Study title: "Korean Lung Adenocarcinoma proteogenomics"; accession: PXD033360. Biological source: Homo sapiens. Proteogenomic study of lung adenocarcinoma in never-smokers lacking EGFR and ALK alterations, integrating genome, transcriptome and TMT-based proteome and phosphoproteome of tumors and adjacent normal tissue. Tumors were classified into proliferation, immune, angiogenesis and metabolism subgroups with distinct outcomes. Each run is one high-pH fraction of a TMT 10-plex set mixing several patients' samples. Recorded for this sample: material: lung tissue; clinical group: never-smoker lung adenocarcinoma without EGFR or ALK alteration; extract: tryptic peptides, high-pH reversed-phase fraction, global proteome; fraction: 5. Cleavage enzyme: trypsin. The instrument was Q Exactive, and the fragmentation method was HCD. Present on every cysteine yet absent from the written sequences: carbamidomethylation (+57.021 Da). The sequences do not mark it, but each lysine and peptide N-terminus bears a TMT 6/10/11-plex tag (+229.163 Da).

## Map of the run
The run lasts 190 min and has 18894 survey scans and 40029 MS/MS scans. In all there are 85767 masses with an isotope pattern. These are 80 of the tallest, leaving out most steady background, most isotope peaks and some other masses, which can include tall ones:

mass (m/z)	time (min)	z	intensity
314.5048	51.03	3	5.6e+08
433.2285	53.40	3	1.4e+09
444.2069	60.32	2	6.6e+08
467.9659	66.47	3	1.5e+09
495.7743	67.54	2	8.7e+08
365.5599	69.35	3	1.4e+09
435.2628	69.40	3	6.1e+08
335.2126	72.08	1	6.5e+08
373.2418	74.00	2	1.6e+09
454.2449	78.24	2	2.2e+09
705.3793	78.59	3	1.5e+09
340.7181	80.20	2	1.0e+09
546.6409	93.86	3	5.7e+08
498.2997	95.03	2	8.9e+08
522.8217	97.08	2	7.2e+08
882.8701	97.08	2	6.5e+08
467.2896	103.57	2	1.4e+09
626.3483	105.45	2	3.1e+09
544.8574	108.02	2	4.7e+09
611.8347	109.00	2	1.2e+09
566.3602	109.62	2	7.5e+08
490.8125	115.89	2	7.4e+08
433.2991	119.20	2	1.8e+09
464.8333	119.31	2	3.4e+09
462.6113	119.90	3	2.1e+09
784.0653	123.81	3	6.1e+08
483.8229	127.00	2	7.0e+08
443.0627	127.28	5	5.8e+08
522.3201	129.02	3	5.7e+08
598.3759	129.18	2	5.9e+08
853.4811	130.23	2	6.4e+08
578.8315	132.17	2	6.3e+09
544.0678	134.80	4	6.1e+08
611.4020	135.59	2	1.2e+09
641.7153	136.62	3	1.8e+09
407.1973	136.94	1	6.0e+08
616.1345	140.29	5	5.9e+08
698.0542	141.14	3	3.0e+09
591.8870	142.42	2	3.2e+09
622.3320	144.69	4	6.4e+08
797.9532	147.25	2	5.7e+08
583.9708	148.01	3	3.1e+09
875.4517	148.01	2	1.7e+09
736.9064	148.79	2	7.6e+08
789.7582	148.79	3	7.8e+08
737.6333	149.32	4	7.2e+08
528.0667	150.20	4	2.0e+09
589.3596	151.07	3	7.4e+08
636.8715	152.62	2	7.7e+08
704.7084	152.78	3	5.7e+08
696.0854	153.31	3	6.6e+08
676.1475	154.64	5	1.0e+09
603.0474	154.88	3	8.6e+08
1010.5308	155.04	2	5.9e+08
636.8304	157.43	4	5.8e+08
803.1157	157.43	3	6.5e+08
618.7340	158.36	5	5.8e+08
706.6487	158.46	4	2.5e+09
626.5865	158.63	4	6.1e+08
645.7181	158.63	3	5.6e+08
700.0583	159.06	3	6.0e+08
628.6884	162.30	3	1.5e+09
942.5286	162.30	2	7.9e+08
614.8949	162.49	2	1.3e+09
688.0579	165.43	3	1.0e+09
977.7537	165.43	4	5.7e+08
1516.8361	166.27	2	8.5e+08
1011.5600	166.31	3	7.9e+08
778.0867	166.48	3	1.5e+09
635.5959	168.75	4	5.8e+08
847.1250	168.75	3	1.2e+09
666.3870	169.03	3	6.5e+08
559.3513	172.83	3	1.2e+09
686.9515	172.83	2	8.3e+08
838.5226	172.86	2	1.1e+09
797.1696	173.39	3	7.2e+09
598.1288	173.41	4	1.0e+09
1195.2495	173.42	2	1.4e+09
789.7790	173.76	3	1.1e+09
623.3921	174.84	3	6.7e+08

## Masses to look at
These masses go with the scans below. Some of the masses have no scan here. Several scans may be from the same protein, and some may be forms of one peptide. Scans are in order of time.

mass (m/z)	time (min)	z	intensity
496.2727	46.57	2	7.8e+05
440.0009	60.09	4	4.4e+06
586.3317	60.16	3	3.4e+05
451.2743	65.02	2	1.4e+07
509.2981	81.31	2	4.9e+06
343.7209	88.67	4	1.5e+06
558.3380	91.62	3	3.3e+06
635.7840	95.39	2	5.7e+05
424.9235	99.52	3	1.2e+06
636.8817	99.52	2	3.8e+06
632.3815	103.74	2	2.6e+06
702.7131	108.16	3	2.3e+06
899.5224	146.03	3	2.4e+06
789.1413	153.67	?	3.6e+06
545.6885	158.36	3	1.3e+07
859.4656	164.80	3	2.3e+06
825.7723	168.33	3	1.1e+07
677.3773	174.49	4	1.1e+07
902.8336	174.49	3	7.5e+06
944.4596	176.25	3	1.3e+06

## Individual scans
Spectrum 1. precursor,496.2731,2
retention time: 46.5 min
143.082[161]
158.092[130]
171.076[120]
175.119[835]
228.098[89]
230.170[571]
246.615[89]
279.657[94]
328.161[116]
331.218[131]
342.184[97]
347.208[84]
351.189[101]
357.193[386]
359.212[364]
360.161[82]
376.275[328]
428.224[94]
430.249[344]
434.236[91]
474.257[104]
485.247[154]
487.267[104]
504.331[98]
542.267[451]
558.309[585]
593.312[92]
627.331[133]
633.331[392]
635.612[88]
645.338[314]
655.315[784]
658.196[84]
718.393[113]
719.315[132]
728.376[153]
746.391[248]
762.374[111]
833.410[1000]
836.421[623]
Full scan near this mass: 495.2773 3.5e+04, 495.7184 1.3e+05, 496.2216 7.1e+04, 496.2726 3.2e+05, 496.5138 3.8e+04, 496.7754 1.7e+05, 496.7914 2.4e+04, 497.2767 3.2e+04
Best hit: EAQSTAR, probability 0.99
Source protein: Nuclear mitotic apparatus protein 1 (NUMA1, Q14980)
Annotation:
175.119 → y1+
347.208 → y3+
434.236 → y4+
633.331 → y6+
359.212 → b1+
430.249 → b2+
558.309 → b3+
645.338 → b4+
746.391 → b5+
158.092 → y1-NH3+
627.331 → b4-H2O+
728.376 → b5-H2O+
331.218 → a1+
718.393 → a5+
487.267 → p-H2O++
230.170 → whole tag

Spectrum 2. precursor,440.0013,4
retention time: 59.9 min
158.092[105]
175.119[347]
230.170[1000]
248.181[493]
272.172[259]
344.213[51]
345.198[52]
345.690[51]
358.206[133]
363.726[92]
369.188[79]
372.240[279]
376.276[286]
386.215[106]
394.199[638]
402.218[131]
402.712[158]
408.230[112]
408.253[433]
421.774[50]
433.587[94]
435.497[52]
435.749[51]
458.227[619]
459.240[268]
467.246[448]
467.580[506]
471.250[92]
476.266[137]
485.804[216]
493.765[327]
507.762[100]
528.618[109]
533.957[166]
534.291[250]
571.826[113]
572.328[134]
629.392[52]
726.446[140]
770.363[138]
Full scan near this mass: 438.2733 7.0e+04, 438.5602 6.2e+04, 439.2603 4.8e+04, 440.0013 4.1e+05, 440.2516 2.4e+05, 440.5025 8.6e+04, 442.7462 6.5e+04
Best hit: NDRGDQVPNRK, probability 0.99
Source protein: Cell division cycle and apoptosis regulator protein 1 (CCAR1, Q8IX12)
Annotation:
376.276 → y1+
372.240 → y4++
421.774 → y5++
485.804 → y6++
571.826 → y8++
433.587 → y9+++
344.213 → b1+
459.240 → b2+
394.199 → b5++
458.227 → b6++
507.762 → b7++
629.392 → y3-NH3+
726.446 → y4-NH3+
363.726 → y4-NH3++
770.363 → b5-NH3+
435.497 → p-H2O++++
435.749 → p-NH3++++
230.170 → whole tag
572.328 → y8++ iso1

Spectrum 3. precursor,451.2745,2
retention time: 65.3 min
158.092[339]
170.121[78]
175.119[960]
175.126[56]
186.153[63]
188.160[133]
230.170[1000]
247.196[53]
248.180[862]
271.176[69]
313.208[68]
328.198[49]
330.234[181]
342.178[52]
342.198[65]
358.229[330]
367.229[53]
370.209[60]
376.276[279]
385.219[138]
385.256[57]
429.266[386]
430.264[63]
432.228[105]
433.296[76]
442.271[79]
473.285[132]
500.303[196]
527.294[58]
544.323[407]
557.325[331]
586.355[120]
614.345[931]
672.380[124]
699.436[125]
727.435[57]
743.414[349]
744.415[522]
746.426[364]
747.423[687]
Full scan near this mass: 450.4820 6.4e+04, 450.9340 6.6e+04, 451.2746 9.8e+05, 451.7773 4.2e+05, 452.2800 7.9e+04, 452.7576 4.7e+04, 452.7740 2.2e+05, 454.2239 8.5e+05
Best hit: QAAGGLR, probability 0.98
Source protein: Nuclear mitotic apparatus protein 1 (NUMA1, Q14980) (or a close relative)
Annotation:
175.119 → y1+
473.285 → y5+
544.323 → y6+
358.229 → b1+
429.266 → b2+
500.303 → b3+
557.325 → b4+
614.345 → b5+
727.435 → b6+
158.092 → y1-NH3+
271.176 → y2-NH3+
328.198 → y3-NH3+
385.219 → y4-NH3+
527.294 → y6-NH3+
330.234 → a1+
586.355 → a5+
699.436 → a6+
442.271 → p-H2O++
230.170 → whole tag

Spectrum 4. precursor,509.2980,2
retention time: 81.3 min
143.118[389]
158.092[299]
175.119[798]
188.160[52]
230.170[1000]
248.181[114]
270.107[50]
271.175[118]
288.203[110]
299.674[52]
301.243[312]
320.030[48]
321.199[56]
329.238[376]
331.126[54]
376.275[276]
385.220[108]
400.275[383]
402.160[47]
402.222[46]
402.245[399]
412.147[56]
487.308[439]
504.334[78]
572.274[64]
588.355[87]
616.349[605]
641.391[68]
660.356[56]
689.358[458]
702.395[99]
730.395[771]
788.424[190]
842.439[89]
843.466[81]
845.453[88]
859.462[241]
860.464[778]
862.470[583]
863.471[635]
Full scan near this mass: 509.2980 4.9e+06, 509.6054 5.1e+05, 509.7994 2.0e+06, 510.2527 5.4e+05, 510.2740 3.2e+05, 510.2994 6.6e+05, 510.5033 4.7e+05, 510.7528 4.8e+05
Best hit: VASENLR, probability 0.99
Source protein: Nuclear mitotic apparatus protein 1 (NUMA1, Q14980)
Annotation:
175.119 → y1+
288.203 → y2+
402.245 → y3+
689.358 → y6+
329.238 → b1+
400.275 → b2+
487.308 → b3+
616.349 → b4+
730.395 → b5+
158.092 → y1-NH3+
271.175 → y2-NH3+
385.220 → y3-NH3+
301.243 → a1+
588.355 → a4+
702.395 → a5+
331.126 → SEN internal
402.160 → ASEN internal
230.170 → whole tag

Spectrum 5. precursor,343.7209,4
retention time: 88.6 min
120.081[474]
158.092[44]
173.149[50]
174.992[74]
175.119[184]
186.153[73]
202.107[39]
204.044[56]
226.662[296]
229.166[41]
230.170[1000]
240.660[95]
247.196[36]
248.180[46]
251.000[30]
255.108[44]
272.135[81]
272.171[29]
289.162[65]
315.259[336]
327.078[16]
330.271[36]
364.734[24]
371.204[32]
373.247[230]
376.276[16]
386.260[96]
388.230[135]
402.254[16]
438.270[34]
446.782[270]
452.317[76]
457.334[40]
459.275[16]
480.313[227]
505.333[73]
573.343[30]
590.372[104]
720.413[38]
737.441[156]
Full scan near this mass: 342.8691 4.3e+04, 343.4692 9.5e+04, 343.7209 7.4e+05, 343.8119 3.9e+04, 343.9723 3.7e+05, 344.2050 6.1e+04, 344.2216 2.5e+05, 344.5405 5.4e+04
Best hit: IHFKVNR, probability 0.99
Source protein: Rho GDP-dissociation inhibitor 2 (ARHGDIB, P52566)
Annotation:
175.119 → y1+
289.162 → y2+
388.230 → y3+
373.247 → y4++
446.782 → y5++
480.313 → b2+
240.660 → b2++
158.092 → y1-NH3+
272.135 → y2-NH3+
371.204 → y3-NH3+
364.734 → y4-NH3++
438.270 → y5-NH3++
590.372 → b6-H2O++
315.259 → a1+
452.317 → a2+
457.334 → KV internal
505.333 → FK internal
120.081 → imm F
230.170 → whole tag

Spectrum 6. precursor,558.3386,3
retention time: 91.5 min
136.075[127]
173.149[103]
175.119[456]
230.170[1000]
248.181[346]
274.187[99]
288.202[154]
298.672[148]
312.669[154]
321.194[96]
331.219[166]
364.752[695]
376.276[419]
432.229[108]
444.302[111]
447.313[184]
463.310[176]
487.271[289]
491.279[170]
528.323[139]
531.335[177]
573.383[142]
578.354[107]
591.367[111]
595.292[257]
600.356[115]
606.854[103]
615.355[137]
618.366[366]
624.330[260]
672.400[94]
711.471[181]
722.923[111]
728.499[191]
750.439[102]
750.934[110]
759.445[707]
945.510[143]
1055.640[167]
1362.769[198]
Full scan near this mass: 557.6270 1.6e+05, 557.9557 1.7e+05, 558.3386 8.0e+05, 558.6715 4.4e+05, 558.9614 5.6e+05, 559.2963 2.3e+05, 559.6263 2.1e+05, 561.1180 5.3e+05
Best hit: TLSSPTEPVKR, probability 0.99
Source protein: Proteasome subunit beta type-10 (PSMB10, P40306)
Annotation:
175.119 → y1+
728.499 → y4+
364.752 → y4++
1055.640 → y7+
528.323 → y7++
615.355 → y9++
331.219 → b1+
444.302 → b2+
531.335 → b3+
618.366 → b4+
945.510 → b7+
711.471 → y4-NH3+
600.356 → b4-H2O+
230.170 → whole tag

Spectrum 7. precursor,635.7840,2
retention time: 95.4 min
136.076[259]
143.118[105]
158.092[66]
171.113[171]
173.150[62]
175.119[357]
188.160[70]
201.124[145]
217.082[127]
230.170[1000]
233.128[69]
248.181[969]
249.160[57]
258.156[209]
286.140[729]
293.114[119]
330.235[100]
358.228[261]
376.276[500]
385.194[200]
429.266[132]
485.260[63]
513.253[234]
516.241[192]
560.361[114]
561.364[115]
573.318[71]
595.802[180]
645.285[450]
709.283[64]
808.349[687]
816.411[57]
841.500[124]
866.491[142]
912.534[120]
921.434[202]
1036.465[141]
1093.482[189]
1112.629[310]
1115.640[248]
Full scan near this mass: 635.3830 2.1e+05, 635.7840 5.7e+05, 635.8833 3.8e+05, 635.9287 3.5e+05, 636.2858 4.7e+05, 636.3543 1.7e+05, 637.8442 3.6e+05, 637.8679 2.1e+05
Best hit: unassigned

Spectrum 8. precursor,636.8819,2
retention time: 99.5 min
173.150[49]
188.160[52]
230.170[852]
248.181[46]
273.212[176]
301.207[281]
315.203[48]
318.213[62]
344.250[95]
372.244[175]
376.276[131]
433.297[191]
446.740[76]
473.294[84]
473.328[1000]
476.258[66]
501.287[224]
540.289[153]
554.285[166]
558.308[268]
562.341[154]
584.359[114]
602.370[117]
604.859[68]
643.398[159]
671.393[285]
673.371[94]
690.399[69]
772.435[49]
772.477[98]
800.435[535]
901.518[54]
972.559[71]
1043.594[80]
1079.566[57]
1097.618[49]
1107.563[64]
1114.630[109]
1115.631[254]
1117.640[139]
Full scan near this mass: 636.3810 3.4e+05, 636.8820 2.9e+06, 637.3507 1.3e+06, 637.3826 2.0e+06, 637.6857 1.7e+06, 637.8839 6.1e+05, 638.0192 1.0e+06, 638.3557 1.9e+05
Best hit: AAEGLEPK, probability 0.99
Source protein: Protein phosphatase inhibitor 2 family member B (PPP1R2B, Q6NXS1) (or a close relative)
Annotation:
376.276 → y1+
473.328 → y2+
602.370 → y3+
772.477 → y5+
901.518 → y6+
972.559 → y7+
301.207 → b1+
372.244 → b2+
501.287 → b3+
558.308 → b4+
671.393 → b5+
800.435 → b6+
584.359 → y3-H2O+
273.212 → a1+
344.250 → a2+
473.294 → a3+
643.398 → a5+
772.435 → a6+
230.170 → whole tag

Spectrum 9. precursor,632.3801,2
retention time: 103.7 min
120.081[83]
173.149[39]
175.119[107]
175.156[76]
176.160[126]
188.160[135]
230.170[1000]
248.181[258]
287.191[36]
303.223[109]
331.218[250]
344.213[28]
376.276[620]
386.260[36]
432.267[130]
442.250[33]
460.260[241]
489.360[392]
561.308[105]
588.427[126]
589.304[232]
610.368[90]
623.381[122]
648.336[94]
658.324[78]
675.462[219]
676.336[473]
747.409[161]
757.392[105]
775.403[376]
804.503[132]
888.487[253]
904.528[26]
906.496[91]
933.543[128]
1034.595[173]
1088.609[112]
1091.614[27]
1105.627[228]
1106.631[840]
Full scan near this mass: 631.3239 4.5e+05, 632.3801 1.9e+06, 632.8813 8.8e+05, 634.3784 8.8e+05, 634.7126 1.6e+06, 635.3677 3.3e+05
Best hit: TEESVLK, probability 0.99
Source protein: Polypeptide N-acetylgalactosaminyltransferase 5 (GALNT5, Q7Z7M9)
Annotation:
376.276 → y1+
489.360 → y2+
588.427 → y3+
675.462 → y4+
804.503 → y5+
933.543 → y6+
331.218 → b1+
460.260 → b2+
589.304 → b3+
676.336 → b4+
775.403 → b5+
888.487 → b6+
442.250 → b2-H2O+
658.324 → b4-H2O+
757.392 → b5-H2O+
303.223 → a1+
432.267 → a2+
561.308 → a3+
648.336 → a4+
747.409 → a5+
623.381 → p-H2O++
230.170 → whole tag

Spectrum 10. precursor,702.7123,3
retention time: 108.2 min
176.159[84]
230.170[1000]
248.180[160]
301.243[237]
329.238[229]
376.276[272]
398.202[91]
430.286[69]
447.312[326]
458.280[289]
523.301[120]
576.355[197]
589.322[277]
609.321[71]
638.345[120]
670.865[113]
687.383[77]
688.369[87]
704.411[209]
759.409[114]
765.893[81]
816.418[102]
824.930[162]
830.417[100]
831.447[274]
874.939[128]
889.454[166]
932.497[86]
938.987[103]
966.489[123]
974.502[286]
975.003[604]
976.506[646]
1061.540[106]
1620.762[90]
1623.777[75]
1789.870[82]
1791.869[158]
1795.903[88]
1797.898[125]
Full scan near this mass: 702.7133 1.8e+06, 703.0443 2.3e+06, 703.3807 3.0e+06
Best hit: VEMLETERGQQEAK, probability 0.99
Source protein: Nuclear mitotic apparatus protein 1 (NUMA1, Q14980)
Annotation:
376.276 → y1+
447.312 → y2+
576.355 → y3+
704.411 → y4+
523.301 → y7++
638.345 → y9++
759.409 → y11++
824.930 → y12++
889.454 → y13++
329.238 → b1+
458.280 → b2+
589.322 → b3+
831.447 → b5+
932.497 → b6+
1061.540 → b7+
609.321 → b8++
765.893 → b11++
830.417 → b12++
687.383 → y4-NH3+
816.418 → y12-NH3++
301.243 → a1+
430.286 → a2+
230.170 → whole tag

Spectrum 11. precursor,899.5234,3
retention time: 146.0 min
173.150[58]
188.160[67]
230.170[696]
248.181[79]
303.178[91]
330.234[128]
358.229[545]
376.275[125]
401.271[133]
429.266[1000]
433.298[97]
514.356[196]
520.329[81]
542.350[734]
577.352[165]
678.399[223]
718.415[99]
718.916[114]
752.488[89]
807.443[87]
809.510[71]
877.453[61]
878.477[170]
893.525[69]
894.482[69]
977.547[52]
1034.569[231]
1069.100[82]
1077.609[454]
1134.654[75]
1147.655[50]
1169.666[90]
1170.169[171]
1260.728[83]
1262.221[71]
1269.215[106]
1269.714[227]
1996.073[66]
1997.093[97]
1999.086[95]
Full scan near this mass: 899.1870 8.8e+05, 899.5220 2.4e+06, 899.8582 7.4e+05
Best hit: QAIPIGLQNRDIIGVAETGSGK as its M+1 isotope, probability 0.99
Source protein: Probable ATP-dependent RNA helicase DDX23 (DDX23, Q9BUQ8)
Annotation:
376.275 → y1+
433.298 → y2+
520.329 → y3+
577.352 → y4+
678.399 → y5+
807.443 → y6+
878.477 → y7+
977.547 → y8+
1034.569 → y9+
1147.655 → y10+
1260.728 → y11+
1077.609 → y19++
1169.666 → y21++
358.229 → b1+
429.266 → b2+
542.350 → b3+
752.488 → b5+
809.510 → b6+
718.415 → b11++
1069.100 → y19-NH3++
330.234 → a1+
401.271 → a2+
514.356 → a3+
230.170 → whole tag
718.916 → b11++ iso1
1170.169 → y21++ iso1

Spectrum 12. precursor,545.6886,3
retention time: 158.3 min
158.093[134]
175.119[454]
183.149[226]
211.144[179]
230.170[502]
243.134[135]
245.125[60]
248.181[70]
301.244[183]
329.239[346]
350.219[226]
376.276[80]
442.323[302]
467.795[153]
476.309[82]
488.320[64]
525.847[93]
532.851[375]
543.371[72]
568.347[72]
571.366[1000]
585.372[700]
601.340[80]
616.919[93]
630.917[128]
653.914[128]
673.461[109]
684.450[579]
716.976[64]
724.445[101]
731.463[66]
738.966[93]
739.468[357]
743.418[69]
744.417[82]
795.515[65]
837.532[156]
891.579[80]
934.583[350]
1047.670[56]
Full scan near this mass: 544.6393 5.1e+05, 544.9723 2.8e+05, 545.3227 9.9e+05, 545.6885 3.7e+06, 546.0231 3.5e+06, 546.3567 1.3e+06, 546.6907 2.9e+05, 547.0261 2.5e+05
Best hit: VIELPLRPLLSR, probability 0.99
Source protein: Serine/threonine-protein kinase ULK3 (ULK3, Q6PHR2)
Annotation:
175.119 → y1+
488.320 → y4+
585.372 → y5+
476.309 → y8++
532.851 → y9++
653.914 → y11++
329.239 → b1+
442.323 → b2+
571.366 → b3+
684.450 → b4+
525.847 → b7++
630.917 → b9++
158.093 → y1-NH3+
245.125 → y2-NH3+
568.347 → y5-NH3+
724.445 → y6-NH3+
837.532 → y7-NH3+
934.583 → y8-NH3+
467.795 → y8-NH3++
1047.670 → y9-NH3+
301.244 → a1+
543.371 → a3+
183.149 → LP-CO internal
211.144 → LP internal
243.134 → IE internal
230.170 → whole tag

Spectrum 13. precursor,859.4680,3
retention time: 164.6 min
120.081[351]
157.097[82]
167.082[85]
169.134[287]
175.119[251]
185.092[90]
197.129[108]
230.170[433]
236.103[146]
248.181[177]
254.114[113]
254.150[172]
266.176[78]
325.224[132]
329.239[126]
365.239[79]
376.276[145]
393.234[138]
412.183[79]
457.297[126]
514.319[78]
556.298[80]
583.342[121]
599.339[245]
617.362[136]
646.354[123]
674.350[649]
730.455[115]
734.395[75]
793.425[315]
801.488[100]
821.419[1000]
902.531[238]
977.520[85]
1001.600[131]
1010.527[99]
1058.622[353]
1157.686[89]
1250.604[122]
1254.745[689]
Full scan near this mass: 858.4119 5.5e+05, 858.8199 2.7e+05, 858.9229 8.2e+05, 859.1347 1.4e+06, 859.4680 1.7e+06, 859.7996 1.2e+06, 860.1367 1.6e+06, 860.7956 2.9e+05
Best hit: VQGCFPSSASAPVGVTALTVLER as its M+1 isotope, probability 0.99
Source protein: Calpain-15 (CAPN15, O75808)
Annotation:
175.119 → y1+
617.362 → y5+
801.488 → y7+
902.531 → y8+
1001.600 → y9+
1058.622 → y10+
1157.686 → y11+
1254.745 → y12+
329.239 → b1+
457.297 → b2+
514.319 → b3+
674.350 → b4+
821.419 → b5+
1250.604 → b10+
646.354 → a4+
793.425 → a5+
157.097 → VG internal
167.082 → PS-H2O internal
169.134 → PV-CO internal
185.092 → PS internal
197.129 → PV internal
254.150 → PVG internal
120.081 → imm F
230.170 → whole tag

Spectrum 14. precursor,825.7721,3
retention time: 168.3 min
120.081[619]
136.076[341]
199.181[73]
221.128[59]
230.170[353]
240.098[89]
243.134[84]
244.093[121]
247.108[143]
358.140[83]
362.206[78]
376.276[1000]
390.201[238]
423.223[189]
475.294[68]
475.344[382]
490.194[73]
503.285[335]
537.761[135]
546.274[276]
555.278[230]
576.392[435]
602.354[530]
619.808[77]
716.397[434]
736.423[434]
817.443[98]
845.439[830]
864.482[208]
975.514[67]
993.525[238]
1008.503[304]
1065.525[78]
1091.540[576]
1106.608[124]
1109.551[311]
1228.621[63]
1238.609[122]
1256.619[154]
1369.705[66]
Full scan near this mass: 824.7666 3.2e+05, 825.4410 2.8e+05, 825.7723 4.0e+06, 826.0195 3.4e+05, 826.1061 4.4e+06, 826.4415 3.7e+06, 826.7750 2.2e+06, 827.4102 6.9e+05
Best hit: CIVNEYTFLLEQCTVK, probability 0.99
Source protein: Sterile alpha motif domain-containing protein 9 (SAMD9, Q5K651)
Annotation:
376.276 → y1+
475.344 → y2+
576.392 → y3+
736.423 → y4+
864.482 → y5+
993.525 → y6+
1106.608 → y7+
390.201 → b1+
503.285 → b2+
602.354 → b3+
716.397 → b4+
845.439 → b5+
1008.503 → b6+
1109.551 → b7+
1256.619 → b8+
1369.705 → b9+
975.514 → y6-H2O+
1091.540 → b7-H2O+
1238.609 → b8-H2O+
362.206 → a1+
475.294 → a2+
817.443 → a5+
1228.621 → a8+
243.134 → LE internal
244.093 → NE internal
120.081 → imm F
136.076 → imm Y
230.170 → whole tag

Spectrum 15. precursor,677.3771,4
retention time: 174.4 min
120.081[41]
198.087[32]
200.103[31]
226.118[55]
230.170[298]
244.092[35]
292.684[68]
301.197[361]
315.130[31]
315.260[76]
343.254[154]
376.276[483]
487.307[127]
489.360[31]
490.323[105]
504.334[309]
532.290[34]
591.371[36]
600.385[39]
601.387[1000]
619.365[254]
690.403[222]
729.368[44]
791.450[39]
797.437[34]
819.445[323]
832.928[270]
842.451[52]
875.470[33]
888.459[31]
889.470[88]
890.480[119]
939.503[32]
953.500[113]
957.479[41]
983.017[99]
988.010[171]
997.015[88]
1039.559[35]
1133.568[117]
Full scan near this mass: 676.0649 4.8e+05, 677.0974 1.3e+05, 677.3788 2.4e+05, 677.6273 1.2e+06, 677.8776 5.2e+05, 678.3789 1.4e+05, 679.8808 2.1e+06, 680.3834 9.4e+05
Best hit: LFEAEAQDLFRDIQSLPQK, probability 0.99
Source protein: EH domain-containing protein 4 (EHD4, Q9H223)
Annotation:
376.276 → y1+
504.334 → y2+
601.387 → y3+
301.197 → y3++
343.254 → b1+
490.323 → b2+
619.365 → b3+
690.403 → b4+
819.445 → b5+
890.480 → b6+
1133.568 → b8+
832.928 → b12++
889.470 → b13++
953.500 → b14++
997.015 → b15++
487.307 → y2-NH3+
292.684 → y3-NH3++
988.010 → b15-H2O++
315.260 → a1+
591.371 → a3+
791.450 → a5+
200.103 → AQ internal
226.118 → PQ internal
244.092 → QD internal
315.130 → AQD internal
532.290 → DLFR internal
120.081 → imm F
230.170 → whole tag

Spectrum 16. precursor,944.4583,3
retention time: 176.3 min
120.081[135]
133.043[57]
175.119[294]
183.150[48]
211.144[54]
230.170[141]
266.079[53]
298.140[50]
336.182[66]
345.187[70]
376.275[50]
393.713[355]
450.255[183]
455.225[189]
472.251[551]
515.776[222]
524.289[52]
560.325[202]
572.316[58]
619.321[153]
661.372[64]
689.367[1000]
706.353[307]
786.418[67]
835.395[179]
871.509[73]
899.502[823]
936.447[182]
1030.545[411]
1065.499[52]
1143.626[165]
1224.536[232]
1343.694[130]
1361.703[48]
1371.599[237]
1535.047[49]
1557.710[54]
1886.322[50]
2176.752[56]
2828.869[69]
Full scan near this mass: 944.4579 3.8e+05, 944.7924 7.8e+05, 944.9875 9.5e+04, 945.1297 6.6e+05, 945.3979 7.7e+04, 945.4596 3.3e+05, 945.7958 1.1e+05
Best hit: GTATEPLMLMSVFCQTESFPAER, probability 0.99
Source protein: CTTNBP2 N-terminal-like protein (CTTNBP2NL, Q9P2B4)
Annotation:
175.119 → y1+
472.251 → y4+
619.321 → y5+
706.353 → y6+
835.395 → y7+
936.447 → y8+
1224.536 → y10+
1371.599 → y11+
1557.710 → y13+
560.325 → b4+
689.367 → b5+
786.418 → b6+
899.502 → b7+
1030.545 → b8+
1143.626 → b9+
1361.703 → b11+
455.225 → y4-NH3+
1343.694 → b11-H2O+
661.372 → a5+
871.509 → a7+
183.150 → PL-CO internal
211.144 → PL internal
298.140 → PAE internal
120.081 → imm F
133.043 → imm C(cam)
230.170 → whole tag

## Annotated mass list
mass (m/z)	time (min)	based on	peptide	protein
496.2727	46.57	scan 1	EAQSTAR	NUMA1
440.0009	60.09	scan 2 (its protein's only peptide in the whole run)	NDRGDQVPNRK	CCAR1 (rests on one peptide)
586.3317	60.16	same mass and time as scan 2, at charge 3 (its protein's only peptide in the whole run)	NDRGDQVPNRK	CCAR1 (rests on one peptide)
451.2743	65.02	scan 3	QAAGGLR	NUMA1 (or a close relative)
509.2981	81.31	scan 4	VASENLR	NUMA1
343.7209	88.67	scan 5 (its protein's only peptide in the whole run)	IHFKVNR	ARHGDIB (rests on one peptide)
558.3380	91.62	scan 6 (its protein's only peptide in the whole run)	TLSSPTEPVKR	PSMB10 (rests on one peptide)
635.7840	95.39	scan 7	unassigned	-
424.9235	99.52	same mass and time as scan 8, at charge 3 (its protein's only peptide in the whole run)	AAEGLEPK	PPP1R2B (or a close relative) (rests on one peptide)
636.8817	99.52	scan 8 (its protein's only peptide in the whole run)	AAEGLEPK	PPP1R2B (or a close relative) (rests on one peptide)
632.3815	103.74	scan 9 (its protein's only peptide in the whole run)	TEESVLK	GALNT5 (rests on one peptide)
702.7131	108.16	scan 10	VEMLETERGQQEAK	NUMA1
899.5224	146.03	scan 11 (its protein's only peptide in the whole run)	QAIPIGLQNRDIIGVAETGSGK as its M+1 isotope	DDX23 (rests on one peptide)
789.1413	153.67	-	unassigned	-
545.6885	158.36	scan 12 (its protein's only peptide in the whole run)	VIELPLRPLLSR	ULK3 (rests on one peptide)
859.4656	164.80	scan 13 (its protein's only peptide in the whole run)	VQGCFPSSASAPVGVTALTVLER as its M+1 isotope	CAPN15 (rests on one peptide)
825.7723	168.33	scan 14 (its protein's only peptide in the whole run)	CIVNEYTFLLEQCTVK	SAMD9 (rests on one peptide)
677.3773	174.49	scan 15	LFEAEAQDLFRDIQSLPQK	EHD4
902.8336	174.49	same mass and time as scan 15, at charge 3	LFEAEAQDLFRDIQSLPQK	EHD4
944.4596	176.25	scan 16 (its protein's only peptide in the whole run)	GTATEPLMLMSVFCQTESFPAER	CTTNBP2NL (rests on one peptide)

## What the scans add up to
- Scans 1, 3, 4 and 10: 4 peptides of Nuclear mitotic apparatus protein 1 (NUMA1, Q14980). These scans cover residues 436-449, 1306-1312, 1390-1396 and 1497-1503 of its 2115 residues. 1 of the peptides could also come from a close relative.